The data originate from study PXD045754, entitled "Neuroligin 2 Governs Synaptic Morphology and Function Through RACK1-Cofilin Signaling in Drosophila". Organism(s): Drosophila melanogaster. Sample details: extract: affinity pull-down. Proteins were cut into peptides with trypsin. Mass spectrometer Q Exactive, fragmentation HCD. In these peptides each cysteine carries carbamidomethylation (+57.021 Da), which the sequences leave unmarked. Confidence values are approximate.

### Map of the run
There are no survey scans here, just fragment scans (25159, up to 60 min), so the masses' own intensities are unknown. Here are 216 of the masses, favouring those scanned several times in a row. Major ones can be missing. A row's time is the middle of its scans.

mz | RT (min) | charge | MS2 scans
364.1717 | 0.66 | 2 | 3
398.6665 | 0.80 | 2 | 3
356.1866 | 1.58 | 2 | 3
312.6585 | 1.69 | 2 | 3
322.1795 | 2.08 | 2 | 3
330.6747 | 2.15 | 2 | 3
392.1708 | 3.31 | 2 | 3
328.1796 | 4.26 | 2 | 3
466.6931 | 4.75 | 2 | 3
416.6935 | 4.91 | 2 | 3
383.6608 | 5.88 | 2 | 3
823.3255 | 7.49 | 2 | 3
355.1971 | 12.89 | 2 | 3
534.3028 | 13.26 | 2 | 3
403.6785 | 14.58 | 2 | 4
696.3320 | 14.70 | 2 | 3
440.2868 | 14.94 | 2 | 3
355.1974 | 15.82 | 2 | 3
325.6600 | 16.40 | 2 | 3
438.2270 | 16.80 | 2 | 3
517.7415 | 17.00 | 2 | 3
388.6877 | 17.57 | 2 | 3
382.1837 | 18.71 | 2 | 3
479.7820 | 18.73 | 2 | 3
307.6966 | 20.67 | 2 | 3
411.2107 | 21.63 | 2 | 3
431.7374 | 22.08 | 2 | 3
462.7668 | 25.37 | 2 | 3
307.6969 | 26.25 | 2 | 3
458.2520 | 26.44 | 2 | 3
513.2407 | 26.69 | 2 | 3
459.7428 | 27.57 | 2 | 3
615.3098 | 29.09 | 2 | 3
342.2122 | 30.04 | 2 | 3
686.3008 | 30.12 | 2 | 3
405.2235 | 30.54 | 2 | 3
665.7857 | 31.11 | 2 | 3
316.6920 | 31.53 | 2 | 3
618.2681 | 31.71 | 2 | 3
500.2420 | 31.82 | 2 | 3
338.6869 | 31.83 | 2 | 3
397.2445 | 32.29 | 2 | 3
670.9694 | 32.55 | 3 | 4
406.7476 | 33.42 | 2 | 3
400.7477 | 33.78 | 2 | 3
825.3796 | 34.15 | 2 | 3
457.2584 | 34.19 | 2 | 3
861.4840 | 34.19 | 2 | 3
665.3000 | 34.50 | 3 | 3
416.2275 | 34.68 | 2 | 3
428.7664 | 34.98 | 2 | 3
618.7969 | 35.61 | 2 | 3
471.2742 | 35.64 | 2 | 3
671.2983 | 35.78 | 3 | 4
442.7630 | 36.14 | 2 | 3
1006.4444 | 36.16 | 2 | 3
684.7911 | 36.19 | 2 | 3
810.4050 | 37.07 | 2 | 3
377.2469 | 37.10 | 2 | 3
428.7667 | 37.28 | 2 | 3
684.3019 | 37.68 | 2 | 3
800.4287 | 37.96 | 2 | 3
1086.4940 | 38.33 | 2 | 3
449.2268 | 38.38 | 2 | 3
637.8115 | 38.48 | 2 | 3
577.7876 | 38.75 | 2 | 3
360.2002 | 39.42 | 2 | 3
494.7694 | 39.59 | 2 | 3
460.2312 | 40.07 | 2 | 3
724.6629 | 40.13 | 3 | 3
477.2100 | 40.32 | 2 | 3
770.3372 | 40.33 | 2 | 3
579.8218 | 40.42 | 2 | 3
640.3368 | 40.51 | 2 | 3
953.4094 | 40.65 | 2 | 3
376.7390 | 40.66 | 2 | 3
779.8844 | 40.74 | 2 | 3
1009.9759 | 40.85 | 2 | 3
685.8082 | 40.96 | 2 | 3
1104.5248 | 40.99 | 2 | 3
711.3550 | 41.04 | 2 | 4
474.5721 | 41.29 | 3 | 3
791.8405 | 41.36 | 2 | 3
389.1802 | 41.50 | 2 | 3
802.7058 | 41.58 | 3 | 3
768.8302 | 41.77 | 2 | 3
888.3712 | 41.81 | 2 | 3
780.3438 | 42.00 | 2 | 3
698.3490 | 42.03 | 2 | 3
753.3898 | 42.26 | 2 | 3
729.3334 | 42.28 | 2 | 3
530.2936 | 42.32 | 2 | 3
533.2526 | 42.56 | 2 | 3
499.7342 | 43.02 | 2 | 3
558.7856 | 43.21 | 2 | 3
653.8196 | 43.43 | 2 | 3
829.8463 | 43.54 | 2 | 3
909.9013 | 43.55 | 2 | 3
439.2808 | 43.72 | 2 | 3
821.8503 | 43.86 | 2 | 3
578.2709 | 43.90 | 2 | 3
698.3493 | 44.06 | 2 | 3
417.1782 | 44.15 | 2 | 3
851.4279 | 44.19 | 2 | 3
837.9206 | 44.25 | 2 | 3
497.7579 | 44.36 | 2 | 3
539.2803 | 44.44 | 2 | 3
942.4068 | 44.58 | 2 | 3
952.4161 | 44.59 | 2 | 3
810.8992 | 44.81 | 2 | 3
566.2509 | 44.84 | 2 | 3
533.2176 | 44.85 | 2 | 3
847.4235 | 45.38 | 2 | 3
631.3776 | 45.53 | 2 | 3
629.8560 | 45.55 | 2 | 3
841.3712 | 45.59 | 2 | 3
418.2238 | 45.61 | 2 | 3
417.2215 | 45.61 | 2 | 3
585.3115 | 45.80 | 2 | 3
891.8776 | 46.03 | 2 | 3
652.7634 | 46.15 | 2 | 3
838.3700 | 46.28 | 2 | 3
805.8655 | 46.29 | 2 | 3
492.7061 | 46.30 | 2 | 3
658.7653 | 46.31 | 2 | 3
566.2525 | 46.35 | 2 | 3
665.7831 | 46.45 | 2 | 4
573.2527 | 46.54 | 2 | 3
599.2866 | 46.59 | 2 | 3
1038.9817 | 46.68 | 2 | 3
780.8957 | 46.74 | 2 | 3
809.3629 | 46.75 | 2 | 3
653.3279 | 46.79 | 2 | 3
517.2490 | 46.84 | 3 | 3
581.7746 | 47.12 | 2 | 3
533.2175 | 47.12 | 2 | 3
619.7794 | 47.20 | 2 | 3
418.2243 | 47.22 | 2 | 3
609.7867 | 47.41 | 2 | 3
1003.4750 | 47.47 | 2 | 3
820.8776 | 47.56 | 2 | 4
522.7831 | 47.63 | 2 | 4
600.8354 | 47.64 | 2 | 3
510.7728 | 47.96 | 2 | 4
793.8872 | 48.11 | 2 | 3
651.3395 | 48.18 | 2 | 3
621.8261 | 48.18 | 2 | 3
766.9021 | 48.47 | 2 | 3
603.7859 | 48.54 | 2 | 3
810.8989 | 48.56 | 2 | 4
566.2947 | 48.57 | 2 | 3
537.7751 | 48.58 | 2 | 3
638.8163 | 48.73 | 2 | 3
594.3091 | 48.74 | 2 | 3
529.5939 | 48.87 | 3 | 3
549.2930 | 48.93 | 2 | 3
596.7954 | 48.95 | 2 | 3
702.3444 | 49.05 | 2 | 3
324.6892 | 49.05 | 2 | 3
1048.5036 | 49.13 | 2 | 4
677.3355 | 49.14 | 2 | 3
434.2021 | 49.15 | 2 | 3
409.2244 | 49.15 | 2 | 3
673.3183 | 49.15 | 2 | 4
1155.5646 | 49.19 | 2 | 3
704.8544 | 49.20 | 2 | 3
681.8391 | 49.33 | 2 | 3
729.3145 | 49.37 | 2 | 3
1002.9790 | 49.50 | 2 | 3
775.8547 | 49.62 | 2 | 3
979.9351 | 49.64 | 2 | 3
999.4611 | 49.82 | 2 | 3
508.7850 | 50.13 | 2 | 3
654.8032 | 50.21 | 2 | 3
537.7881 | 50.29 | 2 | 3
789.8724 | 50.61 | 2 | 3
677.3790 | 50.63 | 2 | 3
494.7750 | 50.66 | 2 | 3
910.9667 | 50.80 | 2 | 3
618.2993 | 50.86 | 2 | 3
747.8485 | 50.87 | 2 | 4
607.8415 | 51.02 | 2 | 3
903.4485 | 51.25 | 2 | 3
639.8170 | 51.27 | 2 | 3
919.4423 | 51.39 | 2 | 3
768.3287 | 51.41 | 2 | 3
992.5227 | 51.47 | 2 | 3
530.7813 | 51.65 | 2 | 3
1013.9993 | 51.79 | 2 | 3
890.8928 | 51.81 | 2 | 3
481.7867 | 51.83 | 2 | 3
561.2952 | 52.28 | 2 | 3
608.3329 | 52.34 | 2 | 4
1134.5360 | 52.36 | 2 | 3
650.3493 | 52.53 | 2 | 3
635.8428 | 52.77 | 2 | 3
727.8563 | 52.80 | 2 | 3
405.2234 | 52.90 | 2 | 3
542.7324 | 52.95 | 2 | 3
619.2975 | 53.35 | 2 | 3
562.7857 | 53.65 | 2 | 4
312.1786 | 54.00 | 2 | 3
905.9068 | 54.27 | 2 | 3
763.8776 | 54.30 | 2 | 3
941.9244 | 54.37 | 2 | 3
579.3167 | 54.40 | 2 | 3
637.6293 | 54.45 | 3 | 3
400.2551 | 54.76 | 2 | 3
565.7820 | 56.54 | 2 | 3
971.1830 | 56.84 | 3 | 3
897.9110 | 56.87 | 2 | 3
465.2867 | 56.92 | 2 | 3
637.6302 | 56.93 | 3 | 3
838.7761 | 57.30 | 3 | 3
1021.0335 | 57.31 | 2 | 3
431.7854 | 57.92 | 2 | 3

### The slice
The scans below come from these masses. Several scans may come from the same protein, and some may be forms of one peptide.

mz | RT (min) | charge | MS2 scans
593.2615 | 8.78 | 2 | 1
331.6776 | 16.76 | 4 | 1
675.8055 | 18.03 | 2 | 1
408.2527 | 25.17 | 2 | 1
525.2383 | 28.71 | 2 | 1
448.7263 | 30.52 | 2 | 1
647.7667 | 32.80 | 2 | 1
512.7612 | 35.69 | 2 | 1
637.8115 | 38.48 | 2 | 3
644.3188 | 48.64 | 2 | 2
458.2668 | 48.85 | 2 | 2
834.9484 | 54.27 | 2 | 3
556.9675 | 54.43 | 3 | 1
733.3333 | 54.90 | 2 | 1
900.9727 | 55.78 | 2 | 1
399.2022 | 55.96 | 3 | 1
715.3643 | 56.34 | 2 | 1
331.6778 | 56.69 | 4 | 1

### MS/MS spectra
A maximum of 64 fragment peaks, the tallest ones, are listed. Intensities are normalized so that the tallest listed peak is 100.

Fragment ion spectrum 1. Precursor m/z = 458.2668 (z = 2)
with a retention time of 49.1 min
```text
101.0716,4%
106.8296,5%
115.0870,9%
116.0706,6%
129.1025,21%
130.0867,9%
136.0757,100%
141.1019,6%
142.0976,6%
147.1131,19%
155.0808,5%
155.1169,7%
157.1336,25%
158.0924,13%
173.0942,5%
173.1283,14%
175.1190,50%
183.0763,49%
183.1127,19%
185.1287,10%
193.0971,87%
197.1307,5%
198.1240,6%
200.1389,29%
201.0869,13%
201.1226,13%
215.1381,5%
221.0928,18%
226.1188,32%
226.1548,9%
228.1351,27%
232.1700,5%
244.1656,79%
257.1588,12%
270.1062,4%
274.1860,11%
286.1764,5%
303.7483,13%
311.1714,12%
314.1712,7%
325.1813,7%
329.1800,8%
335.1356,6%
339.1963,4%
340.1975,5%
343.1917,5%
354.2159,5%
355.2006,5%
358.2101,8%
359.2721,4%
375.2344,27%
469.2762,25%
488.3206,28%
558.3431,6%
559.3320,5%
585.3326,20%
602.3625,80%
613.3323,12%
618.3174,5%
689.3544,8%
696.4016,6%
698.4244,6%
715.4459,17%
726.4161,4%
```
Fragment assignments: y1 = 175.1190, y2 = 274.1860, y3 = 375.2344, y4 = 488.3206, y5 = 602.3625, y6 = 715.4459, b2 = 201.0869, b3 = 314.1712, y1-17 = 158.0924, y2-17 = 257.1588, y3-17 = 358.2101, y5-17 = 585.3326, y6-17 = 698.4244, b2-18 = 183.0763, a2 = 173.0942, a3 = 286.1764, internal NLT-18 = 311.1714, internal NLT = 329.1800
Best hit: (+42.01)-SALNLTVR
Confidence: confident, 99%
From: Eukaryotic translation initiation factor 3 subunit F-1 (eIF3f1, Q9VN50)

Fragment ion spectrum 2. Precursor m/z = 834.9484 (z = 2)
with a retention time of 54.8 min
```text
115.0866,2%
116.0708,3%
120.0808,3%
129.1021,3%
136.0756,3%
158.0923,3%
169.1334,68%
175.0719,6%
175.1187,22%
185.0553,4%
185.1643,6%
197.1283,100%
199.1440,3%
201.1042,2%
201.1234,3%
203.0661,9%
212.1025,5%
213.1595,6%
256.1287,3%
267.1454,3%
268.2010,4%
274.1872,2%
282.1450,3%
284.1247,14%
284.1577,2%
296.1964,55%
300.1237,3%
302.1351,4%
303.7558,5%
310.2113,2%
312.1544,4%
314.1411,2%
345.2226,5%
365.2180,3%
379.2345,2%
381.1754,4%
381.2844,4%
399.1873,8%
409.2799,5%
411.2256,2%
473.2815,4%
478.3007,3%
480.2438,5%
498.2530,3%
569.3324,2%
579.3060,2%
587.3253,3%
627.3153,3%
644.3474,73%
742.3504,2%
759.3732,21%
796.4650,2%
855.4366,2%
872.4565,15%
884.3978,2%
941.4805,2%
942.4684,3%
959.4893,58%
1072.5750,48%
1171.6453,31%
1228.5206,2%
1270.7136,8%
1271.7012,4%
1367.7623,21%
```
Fragment assignments: y1 = 175.1187, y2 = 274.1872, y3 = 345.2226, y4 = 473.2815, y5 = 587.3253, y6 = 644.3474, y7 = 759.3732, y8 = 872.4565, y9 = 959.4893, y9^2+ = 480.2438, y10 = 1072.5750, y11 = 1171.6453, y12 = 1270.7136, y13 = 1367.7623, b2 = 203.0661, b3 = 302.1351, b4 = 399.1873, b5 = 498.2530, y1-17 = 158.0923, y6-17 = 627.3153, y7-17 = 742.3504, y8-17 = 855.4366, y9-18 = 941.4805, y9-17 = 942.4684, b2-18 = 185.0553, b3-18 = 284.1247, b4-18 = 381.1754, a2 = 175.0719, internal VP-28 = 169.1334, internal VI-28 = 185.1643, internal VP = 197.1283, internal VV = 199.1440, internal IS = 201.1234, internal VI = 213.1595, internal SVP = 284.1577, internal VPV = 296.1964, internal PVVI = 409.2799
Best hit: DSVPVVISLDGNQAVR
Confidence: confident, 99%
From: ATP-dependent 6-phosphofructokinase (Pfk, P52034)

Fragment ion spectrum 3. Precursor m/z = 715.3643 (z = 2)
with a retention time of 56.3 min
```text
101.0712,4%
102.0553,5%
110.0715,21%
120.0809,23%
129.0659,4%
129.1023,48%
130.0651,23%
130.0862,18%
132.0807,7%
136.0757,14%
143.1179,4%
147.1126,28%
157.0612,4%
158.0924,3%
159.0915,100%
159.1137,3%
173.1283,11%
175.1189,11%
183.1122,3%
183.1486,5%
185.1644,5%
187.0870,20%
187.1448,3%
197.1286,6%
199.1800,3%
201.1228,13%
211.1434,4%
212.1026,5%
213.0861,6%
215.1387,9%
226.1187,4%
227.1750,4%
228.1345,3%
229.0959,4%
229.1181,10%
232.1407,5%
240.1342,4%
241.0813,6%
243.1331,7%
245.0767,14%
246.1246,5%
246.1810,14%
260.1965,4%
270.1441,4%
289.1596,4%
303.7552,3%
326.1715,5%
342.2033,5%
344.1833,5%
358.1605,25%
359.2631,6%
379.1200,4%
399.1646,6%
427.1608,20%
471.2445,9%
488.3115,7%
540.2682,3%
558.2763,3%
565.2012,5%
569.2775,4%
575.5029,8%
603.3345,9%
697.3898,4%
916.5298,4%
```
Fragment assignments: y1 = 147.1126, y2 = 246.1810, y3 = 359.2631, y4 = 488.3115, y5 = 603.3345, y8 = 916.5298, b2 = 241.0813, b3 = 427.1608, y1-18 = 129.1023, y1-17 = 130.0862, a2 = 213.0861, a3 = 399.1646, internal LLD = 342.2033, internal LDE = 358.1605, internal LLDE = 471.2445, imm(Q) = 101.0712, imm(E) = 102.0553, imm(W) = 159.0915
Best hit: (-17.03)-QEWSSLLDELVK
Confidence: confident, 99%
From: ATP-dependent 6-phosphofructokinase (Pfk, P52034)

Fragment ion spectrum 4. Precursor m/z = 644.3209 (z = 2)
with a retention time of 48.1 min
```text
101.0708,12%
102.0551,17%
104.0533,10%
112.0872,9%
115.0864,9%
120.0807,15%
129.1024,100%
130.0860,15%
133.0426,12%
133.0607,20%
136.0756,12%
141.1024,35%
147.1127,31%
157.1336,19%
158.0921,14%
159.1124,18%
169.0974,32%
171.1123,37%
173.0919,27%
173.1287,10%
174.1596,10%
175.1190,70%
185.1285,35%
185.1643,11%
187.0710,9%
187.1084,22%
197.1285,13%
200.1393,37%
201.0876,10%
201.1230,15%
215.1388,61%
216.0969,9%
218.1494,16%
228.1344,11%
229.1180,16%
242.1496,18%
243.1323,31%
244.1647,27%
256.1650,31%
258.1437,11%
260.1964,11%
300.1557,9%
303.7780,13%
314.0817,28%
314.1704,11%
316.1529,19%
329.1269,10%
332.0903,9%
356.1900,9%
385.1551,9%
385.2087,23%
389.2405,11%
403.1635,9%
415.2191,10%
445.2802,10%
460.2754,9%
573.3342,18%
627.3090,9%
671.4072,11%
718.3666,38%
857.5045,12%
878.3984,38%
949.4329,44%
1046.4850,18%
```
Fragment assignments: y1 = 175.1190, y7 = 718.3666, y8 = 878.3984, y9 = 949.4329, y10 = 1046.4850, b2 = 171.1123, b3 = 242.1496, y1-17 = 158.0921, internal PAC = 329.1269, internal NAAV = 356.1900, imm(M) = 104.0533, imm(R-17) = 112.0872, imm(C(cam)) = 133.0426
Best hit: IGAPACGMNAAVR
Confidence: confident, 99%
From: ATP-dependent 6-phosphofructokinase (Pfk, P52034)

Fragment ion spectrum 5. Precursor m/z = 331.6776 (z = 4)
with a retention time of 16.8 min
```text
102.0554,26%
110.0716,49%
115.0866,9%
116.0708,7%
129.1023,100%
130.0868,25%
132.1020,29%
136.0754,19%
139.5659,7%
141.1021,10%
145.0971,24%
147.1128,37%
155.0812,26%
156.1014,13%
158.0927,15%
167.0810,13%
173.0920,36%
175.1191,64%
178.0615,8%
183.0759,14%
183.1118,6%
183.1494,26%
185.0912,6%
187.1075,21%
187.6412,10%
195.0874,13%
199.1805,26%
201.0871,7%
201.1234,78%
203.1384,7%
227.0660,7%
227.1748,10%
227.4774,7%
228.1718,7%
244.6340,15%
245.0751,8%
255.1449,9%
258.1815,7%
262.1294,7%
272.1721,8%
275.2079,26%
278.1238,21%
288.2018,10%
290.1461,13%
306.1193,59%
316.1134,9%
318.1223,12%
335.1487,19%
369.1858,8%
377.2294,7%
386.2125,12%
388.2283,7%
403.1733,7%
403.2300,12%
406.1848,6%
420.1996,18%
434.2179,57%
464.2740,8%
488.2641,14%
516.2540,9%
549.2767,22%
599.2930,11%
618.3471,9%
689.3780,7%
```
Fragment assignments: y1 = 147.1128, y2 = 275.2079, y3^2+ = 187.6412, y5 = 618.3471, y6 = 689.3780, y1-18 = 129.1023, y1-17 = 130.0868, y2-17 = 258.1815, b3-18 = 306.1193, b4-18 = 403.1733, b5-18 = 516.2540, a1 = 102.0554, internal AED = 316.1134, imm(H) = 110.0716
Best hit: EGHPITAEDVKK
Confidence: fairly confident, 90%
From: ATP-dependent 6-phosphofructokinase (Pfk, P52034)

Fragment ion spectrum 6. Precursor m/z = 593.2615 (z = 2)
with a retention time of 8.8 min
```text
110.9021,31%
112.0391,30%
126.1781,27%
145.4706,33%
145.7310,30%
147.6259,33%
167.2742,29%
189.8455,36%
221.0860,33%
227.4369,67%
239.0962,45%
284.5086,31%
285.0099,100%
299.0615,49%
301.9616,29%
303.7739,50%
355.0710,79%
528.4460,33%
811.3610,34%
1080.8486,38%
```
Fragment assignments: no assignments
Best hit: unidentified

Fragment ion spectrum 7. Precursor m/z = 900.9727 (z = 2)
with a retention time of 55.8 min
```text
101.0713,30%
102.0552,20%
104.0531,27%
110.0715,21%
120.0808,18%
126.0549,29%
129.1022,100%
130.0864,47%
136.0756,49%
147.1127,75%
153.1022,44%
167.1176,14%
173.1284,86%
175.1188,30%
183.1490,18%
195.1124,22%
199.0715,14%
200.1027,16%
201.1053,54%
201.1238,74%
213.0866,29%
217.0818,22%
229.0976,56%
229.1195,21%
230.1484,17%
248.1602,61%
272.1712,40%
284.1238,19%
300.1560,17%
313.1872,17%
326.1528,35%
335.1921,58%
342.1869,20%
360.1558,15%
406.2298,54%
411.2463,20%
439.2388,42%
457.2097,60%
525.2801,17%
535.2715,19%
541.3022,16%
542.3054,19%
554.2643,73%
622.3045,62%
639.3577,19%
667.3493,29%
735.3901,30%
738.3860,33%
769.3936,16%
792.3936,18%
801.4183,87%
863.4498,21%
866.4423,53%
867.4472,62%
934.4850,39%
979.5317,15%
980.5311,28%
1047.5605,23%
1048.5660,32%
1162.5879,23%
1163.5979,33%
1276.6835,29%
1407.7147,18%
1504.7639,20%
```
Fragment assignments: y1 = 147.1127, y2 = 248.1602, y3 = 335.1921, y4 = 406.2298, y5 = 535.2715, y6 = 622.3045, y7 = 735.3901, y8 = 863.4498, y9 = 934.4850, y10 = 1047.5605, y11 = 1162.5879, b2 = 201.1238, b6 = 639.3577, y1-18 = 129.1022, y1-17 = 130.0864, y2-18 = 230.1484, y15-17^2+ = 792.3936, a2 = 173.1284, internal DLA = 300.1560, internal LAQ = 313.1872, internal PPM = 326.1528, internal PML = 342.1869, internal MLD = 360.1558, internal PPML = 439.2388, internal PMLD = 457.2097, internal PPMLD = 554.2643, internal PPMLDL = 667.3493, imm(Q) = 101.0713, imm(E) = 102.0552, imm(M) = 104.0531, y11 13C = 1163.5979
Best hit: TVPPMLDLAQISEASTK
Confidence: confident, 99%
From: Eukaryotic translation initiation factor 3 subunit F-1 (eIF3f1, Q9VN50)

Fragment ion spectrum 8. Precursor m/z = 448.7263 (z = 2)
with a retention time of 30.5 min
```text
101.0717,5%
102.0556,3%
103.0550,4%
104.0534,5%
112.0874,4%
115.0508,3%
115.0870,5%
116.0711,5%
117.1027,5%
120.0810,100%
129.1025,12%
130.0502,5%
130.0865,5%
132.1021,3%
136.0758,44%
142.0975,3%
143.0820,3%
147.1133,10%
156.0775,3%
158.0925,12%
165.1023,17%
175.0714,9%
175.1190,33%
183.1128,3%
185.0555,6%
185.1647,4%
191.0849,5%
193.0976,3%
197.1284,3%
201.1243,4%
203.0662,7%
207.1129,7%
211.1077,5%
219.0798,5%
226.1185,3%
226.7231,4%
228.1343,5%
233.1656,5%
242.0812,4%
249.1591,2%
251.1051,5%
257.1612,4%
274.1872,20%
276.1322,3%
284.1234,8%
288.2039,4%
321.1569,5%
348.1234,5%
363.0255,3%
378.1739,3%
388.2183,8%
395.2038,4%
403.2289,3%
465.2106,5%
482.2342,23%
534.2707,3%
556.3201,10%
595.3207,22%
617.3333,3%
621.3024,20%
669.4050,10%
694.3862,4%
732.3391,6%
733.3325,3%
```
Fragment assignments: y1 = 175.1190, y3 = 395.2038, y4 = 482.2342, y5 = 595.3207, y6 = 694.3862, b2 = 203.0662, y1-17 = 158.0925, y2-17 = 321.1569, y3-17 = 378.1739, y4-17 = 465.2106, b2-18 = 185.0555, b3-18 = 284.1234, a2 = 175.0714, imm(R-17) = 112.0874, imm(Y) = 136.0758
Best hit: DSVISGYR
Confidence: confident, 99%
From: Probable cytochrome P450 12a5, mitochondrial (Cyp12a5, Q9VE01)

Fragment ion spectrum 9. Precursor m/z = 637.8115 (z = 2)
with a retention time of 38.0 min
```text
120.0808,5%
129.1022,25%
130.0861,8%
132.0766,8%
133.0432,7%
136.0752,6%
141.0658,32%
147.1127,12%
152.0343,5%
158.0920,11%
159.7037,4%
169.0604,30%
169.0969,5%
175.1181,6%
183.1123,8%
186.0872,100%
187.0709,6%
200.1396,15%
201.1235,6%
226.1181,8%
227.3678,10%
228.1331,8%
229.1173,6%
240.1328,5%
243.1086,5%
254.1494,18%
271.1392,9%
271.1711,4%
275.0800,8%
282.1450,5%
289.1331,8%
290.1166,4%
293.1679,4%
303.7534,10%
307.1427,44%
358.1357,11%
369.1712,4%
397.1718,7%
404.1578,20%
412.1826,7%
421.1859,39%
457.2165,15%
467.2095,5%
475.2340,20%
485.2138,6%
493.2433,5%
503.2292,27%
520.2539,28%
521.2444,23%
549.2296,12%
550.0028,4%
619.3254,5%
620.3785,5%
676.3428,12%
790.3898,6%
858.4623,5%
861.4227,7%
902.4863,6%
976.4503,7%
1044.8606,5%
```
Fragment assignments: y1 = 147.1127, y2 = 307.1427, y3 = 421.1859, y4 = 520.2539, y5 = 619.3254, y6 = 676.3428, y7 = 790.3898, y8 = 861.4227, y9 = 976.4503, b2 = 186.0872, y1-18 = 129.1022, y1-17 = 130.0861, y2-18 = 289.1331, y2-17 = 290.1166, y3-17 = 404.1578, y4-17 = 503.2292, b2-17 = 169.0604, b3-17 = 282.1450, b4-17 = 397.1718, a2 = 158.0920, internal DA = 187.0709, internal NI-28 = 200.1396, internal ID-28 = 201.1235, internal NI = 228.1331, internal ID = 229.1173, internal ANG = 243.1086, internal NGV = 271.1392, internal NC = 275.0800, internal DANG = 358.1357, imm(C(cam)) = 133.0432
Best hit: ANIDANGVVNCK
Confidence: confident, 99%
From: ATP-dependent 6-phosphofructokinase (Pfk, P52034)

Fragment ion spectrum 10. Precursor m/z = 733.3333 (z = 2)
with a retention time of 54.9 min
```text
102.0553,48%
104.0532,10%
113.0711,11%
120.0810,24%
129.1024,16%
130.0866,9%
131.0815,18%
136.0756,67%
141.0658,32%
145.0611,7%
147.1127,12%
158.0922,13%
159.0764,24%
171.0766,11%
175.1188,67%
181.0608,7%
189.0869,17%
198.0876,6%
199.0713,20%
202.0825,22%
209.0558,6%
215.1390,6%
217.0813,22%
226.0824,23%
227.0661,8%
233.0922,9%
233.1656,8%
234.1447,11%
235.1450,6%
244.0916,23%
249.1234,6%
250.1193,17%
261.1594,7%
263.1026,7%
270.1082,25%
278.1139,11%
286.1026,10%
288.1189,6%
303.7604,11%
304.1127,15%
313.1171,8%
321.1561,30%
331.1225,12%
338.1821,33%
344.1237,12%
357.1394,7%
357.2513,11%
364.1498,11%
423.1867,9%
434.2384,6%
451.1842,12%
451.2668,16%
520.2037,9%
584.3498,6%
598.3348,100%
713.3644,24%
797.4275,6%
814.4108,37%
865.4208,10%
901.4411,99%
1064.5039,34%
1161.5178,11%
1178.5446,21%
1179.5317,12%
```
Fragment assignments: y1 = 175.1188, y2 = 338.1821, y3 = 451.2668, y4 = 598.3348, y5 = 713.3644, y6 = 814.4108, y7 = 901.4411, y8 = 1064.5039, y9 = 1178.5446, b2 = 159.0764, b3 = 288.1189, y1-17 = 158.0922, y2-17 = 321.1561, y3-17 = 434.2384, y9-17 = 1161.5178, b2-18 = 141.0658, b3-18 = 270.1082, a2 = 131.0815, internal ST-18 = 171.0766, internal ST = 189.0869, internal SE-18 = 199.0713, internal SE = 217.0813, internal EN-18 = 226.0824, internal FI-28 = 233.1656, internal EN = 244.0916, internal NY-28 = 250.1193, internal FI = 261.1594, internal DF = 263.1026, internal NY = 278.1139, internal STD-18 = 286.1026, internal STD = 304.1127, internal SEN = 331.1225, internal TDF = 364.1498, internal STDF = 451.1842, imm(E) = 102.0553, imm(F) = 120.0810, imm(Y) = 136.0756
Best hit: ASENYSTDFIYR
Confidence: confident, 99%
From: ATP-dependent 6-phosphofructokinase (Pfk, P52034)

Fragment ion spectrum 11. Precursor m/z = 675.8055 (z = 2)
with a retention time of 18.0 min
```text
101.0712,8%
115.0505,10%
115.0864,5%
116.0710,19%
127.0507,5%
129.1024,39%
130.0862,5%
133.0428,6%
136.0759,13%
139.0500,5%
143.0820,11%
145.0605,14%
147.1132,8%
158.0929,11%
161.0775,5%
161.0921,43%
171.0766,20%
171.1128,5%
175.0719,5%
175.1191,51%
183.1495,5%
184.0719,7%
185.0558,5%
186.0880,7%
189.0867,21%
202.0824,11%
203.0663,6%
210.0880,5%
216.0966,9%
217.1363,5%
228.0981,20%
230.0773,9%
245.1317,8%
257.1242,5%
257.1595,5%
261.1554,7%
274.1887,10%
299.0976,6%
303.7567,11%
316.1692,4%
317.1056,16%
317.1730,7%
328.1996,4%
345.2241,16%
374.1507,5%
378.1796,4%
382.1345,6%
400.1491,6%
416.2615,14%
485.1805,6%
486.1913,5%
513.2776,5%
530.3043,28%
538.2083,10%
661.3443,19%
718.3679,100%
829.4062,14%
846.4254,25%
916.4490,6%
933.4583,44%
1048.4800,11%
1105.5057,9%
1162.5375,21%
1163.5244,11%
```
Fragment assignments: y1 = 175.1191, y2 = 274.1887, y3 = 345.2241, y4 = 416.2615, y5 = 530.3043, y6 = 661.3443, y7 = 718.3679, y8 = 846.4254, y9 = 933.4583, y10 = 1048.4800, y11 = 1105.5057, y12 = 1162.5375, b2 = 189.0867, y1-17 = 158.0929, y2-17 = 257.1595, y3-17 = 328.1996, y5-17 = 513.2776, y8-17 = 829.4062, b2-18 = 171.0766, b3-18 = 228.0981, b5-18 = 400.1491, a2 = 161.0921, internal GG = 115.0505, internal AA-28 = 115.0864, internal SG-18 = 127.0507, internal AA = 143.0820, internal SG = 145.0605, internal AV = 171.1128, internal DS-28 = 175.0719, internal SGG-18 = 184.0719, internal DS-18 = 185.0558, internal QG = 186.0880, internal SGG = 202.0824, internal DS = 203.0663, internal SQ = 216.0966, internal GGD = 230.0773, internal NAA = 257.1242, internal GMNA = 374.1507, imm(Q) = 101.0712
Best hit: TSGGDSQGMNAAVR
Confidence: confident, 99%
From: ATP-dependent 6-phosphofructokinase (Pfk, P52034)

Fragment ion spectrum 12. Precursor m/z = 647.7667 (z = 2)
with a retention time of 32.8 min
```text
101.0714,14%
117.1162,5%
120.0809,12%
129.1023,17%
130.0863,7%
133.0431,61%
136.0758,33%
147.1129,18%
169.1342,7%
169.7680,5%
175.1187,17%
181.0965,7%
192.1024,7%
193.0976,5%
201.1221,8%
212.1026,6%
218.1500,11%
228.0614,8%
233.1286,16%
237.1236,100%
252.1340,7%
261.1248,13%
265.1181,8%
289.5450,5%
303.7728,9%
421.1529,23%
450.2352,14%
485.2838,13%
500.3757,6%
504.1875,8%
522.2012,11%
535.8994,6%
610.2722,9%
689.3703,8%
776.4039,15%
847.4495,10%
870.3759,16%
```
Fragment assignments: y1 = 147.1129, y2 = 218.1500, y4 = 450.2352, y5 = 610.2722, y7 = 870.3759, b2 = 265.1181, b4 = 522.2012, y1-18 = 129.1023, y1-17 = 130.0863, y2-17 = 201.1221, b4-18 = 504.1875, a2 = 237.1236, internal PY-28 = 233.1286, internal PY = 261.1248, internal YCP = 421.1529, imm(C(cam)) = 133.0431, imm(Y) = 136.0758
Best hit: TYCPYCTMAK
Confidence: confident, 99%
From: Glutaredoxin-2, mitochondrial (Grx1, Q9VVT6)

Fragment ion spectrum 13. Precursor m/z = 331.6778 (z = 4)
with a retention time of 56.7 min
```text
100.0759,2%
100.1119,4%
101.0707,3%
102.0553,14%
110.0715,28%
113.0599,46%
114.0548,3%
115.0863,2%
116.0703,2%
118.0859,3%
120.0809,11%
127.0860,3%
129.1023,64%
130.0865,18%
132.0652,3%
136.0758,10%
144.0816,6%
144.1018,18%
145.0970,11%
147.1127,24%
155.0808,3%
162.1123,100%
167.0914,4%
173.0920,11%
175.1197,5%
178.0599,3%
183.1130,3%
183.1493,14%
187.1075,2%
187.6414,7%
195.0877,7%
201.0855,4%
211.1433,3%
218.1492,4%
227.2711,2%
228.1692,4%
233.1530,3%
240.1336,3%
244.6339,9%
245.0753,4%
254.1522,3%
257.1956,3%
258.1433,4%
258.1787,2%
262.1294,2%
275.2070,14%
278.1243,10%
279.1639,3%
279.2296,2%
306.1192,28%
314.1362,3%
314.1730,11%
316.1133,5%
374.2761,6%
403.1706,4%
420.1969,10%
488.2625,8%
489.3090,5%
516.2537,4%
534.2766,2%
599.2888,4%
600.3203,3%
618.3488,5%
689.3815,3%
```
Same precursor as scan 5, but 40 min later. Shared peaks include scan 5's y1, y2, y3^2+, y5 and y6.
Fragment assignments: y1 = 147.1127, y2 = 275.2070, y3 = 374.2761, y3^2+ = 187.6414, y4 = 489.3090, y5 = 618.3488, y6 = 689.3815, y1-18 = 129.1023, y1-17 = 130.0865, y2-18 = 257.1956, y2-17 = 258.1787, b3-18 = 306.1192, b4-18 = 403.1706, b5-18 = 516.2537, a1 = 102.0553, internal AED = 316.1133, imm(H) = 110.0715
Best hit: EGHPITAEDVKK
Confidence: confident, 99%
From: ATP-dependent 6-phosphofructokinase (Pfk, P52034)

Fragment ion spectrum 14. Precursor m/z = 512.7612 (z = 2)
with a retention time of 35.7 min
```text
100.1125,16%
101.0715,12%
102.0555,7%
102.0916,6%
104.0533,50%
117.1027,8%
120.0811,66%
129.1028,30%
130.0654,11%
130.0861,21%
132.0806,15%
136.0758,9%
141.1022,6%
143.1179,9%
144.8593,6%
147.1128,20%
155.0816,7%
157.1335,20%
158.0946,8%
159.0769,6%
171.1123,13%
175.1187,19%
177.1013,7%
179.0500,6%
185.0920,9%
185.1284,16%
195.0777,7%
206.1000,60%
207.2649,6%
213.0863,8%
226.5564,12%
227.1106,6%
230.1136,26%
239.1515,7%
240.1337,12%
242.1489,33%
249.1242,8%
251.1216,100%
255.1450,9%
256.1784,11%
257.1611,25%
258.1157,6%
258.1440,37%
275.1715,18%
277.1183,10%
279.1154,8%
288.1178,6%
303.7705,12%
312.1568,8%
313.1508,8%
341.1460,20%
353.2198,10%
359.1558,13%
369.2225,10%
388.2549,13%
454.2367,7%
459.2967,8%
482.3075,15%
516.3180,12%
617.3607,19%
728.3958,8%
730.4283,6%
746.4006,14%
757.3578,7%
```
Fragment assignments: y1 = 147.1128, y2 = 275.1715, y3 = 388.2549, y4 = 459.2967, y5 = 516.3180, y6 = 617.3607, y7 = 746.4006, b2 = 279.1154, y1-18 = 129.1028, y1-17 = 130.0861, y2-18 = 257.1611, y2-17 = 258.1440, y7-18 = 728.3958, a2 = 251.1216, internal TGA = 230.1136, internal GAL = 242.1489, internal ETG = 288.1178, internal ETGA = 359.1558, imm(Q) = 101.0715, imm(E) = 102.0555, imm(M) = 104.0533, imm(F) = 120.0811
Best hit: MFETGALQK
Confidence: confident, 99%
From: Glutaredoxin-2, mitochondrial (Grx1, Q9VVT6)

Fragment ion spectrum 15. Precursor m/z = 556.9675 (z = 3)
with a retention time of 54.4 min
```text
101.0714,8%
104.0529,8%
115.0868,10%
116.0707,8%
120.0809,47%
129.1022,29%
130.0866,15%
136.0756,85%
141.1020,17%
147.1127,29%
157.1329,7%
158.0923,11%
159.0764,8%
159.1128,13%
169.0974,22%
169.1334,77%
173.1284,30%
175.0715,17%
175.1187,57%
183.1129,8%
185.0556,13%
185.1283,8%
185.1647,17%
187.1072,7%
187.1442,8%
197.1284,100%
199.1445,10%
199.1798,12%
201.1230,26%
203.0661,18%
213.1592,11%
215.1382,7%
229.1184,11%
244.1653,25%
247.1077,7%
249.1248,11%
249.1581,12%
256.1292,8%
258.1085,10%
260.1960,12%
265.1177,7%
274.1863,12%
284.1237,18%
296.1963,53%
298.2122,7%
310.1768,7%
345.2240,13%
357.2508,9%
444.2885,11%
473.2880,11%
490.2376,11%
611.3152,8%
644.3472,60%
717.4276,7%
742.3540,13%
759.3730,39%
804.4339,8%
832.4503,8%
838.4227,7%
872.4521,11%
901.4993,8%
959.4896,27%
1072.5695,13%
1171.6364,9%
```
Same neutral mass as scan 2, at another charge and at about the same time. Recurring here: scan 2's y2, y3, y6, y7, y8, y9, y10 and y11.
Fragment assignments: y1 = 175.1187, y2 = 274.1863, y3 = 345.2240, y6 = 644.3472, y7 = 759.3730, y8 = 872.4521, y9 = 959.4896, y10 = 1072.5695, y11 = 1171.6364, b2 = 203.0661, y1-17 = 158.0923, y7-17 = 742.3540, b2-18 = 185.0556, b3-18 = 284.1237, a2 = 175.0715, internal VPV = 296.1963, imm(Q) = 101.0714
Best hit: DSVPVVISLDGNQAVR
Confidence: confident, 99%
From: ATP-dependent 6-phosphofructokinase (Pfk, P52034)

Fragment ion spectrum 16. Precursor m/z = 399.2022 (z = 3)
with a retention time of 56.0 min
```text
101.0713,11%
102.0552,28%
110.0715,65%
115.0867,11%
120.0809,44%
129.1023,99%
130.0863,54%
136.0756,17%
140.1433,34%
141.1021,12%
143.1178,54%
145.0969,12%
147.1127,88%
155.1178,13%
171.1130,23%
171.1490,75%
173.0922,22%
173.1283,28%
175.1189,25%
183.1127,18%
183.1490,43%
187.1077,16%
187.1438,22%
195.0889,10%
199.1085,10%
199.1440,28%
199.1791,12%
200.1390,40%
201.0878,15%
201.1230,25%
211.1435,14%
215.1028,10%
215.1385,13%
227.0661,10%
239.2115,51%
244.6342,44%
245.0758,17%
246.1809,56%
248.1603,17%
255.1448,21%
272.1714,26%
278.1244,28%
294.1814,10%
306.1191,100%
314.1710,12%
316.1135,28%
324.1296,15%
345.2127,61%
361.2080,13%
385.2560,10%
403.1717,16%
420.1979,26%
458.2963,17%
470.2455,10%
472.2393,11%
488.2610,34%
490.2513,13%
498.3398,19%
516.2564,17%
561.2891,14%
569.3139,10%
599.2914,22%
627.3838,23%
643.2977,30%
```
Against scan 5, the neutral mass is about 128.10 Da lighter. The peaks in common include scan 5's y1. Moved by the same mass: scan 5's y5 to 490.2513 (y4 here), y6 to 561.2891 (y5 here).
Fragment assignments: y1 = 147.1127, y2 = 246.1809, y3 = 361.2080, y4 = 490.2513, y5 = 561.2891, b3 = 324.1296, y1-18 = 129.1023, y1-17 = 130.0863, y4-18 = 472.2393, b3-18 = 306.1191, b4-18 = 403.1717, b5-18 = 516.2564, a1 = 102.0552, internal AED = 316.1135, imm(H) = 110.0715
Best hit: EGHPITAEDVK
Confidence: confident, 99%
From: ATP-dependent 6-phosphofructokinase (Pfk, P52034)

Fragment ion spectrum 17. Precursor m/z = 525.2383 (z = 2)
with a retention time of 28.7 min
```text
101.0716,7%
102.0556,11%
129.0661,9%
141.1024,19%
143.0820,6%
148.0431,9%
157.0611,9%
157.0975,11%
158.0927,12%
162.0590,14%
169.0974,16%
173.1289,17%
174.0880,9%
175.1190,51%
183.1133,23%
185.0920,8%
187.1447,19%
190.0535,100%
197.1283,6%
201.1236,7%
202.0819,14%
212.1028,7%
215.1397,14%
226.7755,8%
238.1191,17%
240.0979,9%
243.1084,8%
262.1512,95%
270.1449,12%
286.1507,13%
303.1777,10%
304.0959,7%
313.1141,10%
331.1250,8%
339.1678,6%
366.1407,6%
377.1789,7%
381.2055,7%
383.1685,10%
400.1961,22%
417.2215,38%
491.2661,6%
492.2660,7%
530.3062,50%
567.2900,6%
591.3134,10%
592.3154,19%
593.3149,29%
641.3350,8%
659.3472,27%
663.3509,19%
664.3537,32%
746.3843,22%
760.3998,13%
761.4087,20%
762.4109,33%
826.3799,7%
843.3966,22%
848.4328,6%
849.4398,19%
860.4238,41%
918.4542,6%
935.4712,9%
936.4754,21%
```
Fragment assignments: y1 = 175.1190, y2 = 303.1777, y3 = 417.2215, y4 = 530.3062, y5 = 659.3472, y6 = 746.3843, y7 = 860.4238, b1 = 190.0535, b2 = 304.0959, y1-17 = 158.0927, y2-17 = 286.1507, y3-17 = 400.1961, y5-18 = 641.3350, y7-17 = 843.3966, b2-64 = 240.0979, a1 = 162.0590, internal NSE-18 = 313.1141, internal NSE = 331.1250, imm(Q) = 101.0716, imm(E) = 102.0556
Best hit: (+42.01)-M(+15.99)NSEINQR
Confidence: confident, 99%
From: ATP-dependent 6-phosphofructokinase (Pfk, P52034)

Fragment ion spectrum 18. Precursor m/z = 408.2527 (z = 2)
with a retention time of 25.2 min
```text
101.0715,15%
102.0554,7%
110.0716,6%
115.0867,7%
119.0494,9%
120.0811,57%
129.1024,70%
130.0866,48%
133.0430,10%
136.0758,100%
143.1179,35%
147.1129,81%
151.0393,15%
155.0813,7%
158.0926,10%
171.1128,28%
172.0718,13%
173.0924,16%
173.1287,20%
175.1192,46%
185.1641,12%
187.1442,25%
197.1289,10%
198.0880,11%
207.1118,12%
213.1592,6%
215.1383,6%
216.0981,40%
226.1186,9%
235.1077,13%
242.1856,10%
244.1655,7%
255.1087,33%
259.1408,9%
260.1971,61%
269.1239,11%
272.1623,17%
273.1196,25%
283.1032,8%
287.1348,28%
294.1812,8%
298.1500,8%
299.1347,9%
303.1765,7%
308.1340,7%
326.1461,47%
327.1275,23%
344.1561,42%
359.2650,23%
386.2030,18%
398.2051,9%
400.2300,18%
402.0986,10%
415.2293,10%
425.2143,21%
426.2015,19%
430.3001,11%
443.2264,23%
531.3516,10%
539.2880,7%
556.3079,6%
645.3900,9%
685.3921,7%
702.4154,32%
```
Fragment assignments: y1 = 147.1129, y2 = 260.1971, y3 = 359.2650, y4 = 430.3001, y5 = 531.3516, y6 = 645.3900, y7 = 702.4154, b2 = 171.1128, b4 = 386.2030, b6 = 556.3079, y1-18 = 129.1024, y1-17 = 130.0866, y2-18 = 242.1856, y7-17 = 685.3921, b6-17 = 539.2880, a2 = 143.1179, internal GNT-18 = 255.1087, internal NTA-18 = 269.1239, internal TAV = 272.1623, internal GNT = 273.1196, internal NTA = 287.1348, internal GNTA = 344.1561
Best hit: LGNTAVIK
Confidence: confident, 99%
From: Trans-1,2-dihydrobenzene-1,2-diol dehydrogenase (Dmel\CG3609, Q9VQB4)

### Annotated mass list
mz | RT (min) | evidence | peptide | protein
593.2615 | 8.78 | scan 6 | unknown | -
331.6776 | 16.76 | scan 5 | EGHPITAEDVKK | Pfk
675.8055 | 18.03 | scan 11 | TSGGDSQGMNAAVR | Pfk
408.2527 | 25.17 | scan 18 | LGNTAVIK | Trans-1,2-dihydrobenzene-1,2-diol dehydrogenase (Q9VQB4)
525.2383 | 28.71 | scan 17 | (+42.01)-M(+15.99)NSEINQR | Pfk
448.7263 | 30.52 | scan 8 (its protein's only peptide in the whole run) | DSVISGYR | Cyp12a5 (rests on one peptide)
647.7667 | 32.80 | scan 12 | TYCPYCTMAK | Grx1
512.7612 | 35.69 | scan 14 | MFETGALQK | Grx1
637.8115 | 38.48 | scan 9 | ANIDANGVVNCK | Pfk
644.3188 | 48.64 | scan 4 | IGAPACGMNAAVR | Pfk
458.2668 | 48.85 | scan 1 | (+42.01)-SALNLTVR | eIF3f1
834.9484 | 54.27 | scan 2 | DSVPVVISLDGNQAVR | Pfk
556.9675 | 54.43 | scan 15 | DSVPVVISLDGNQAVR | Pfk
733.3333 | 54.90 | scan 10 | ASENYSTDFIYR | Pfk
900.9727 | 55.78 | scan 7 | TVPPMLDLAQISEASTK | eIF3f1
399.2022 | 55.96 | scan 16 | EGHPITAEDVK | Pfk
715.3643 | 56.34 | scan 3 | (-17.03)-QEWSSLLDELVK | Pfk
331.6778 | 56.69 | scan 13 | EGHPITAEDVKK | Pfk

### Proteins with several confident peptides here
- Scans 1 and 7: 2 peptides of Eukaryotic translation initiation factor 3 subunit F-1 (eIF3f1, Q9VN50). These scans cover residues 2-9 and 182-198 of its 280 residues.
- Scans 2, 3, 4, 5, 9, 10, 11, 13, 15, 16 and 17: 9 peptides of ATP-dependent 6-phosphofructokinase (Pfk, P52034). These scans cover residues 1-8, 24-37, 132-143, 272-283, 332-347, 417-429, 640-651 and 702-713 of its 788 residues.
- Scans 12 and 14: 2 peptides of Glutaredoxin-2, mitochondrial (Grx1, Q9VVT6). These scans cover residues 38-47 and 103-111 of its 114 residues.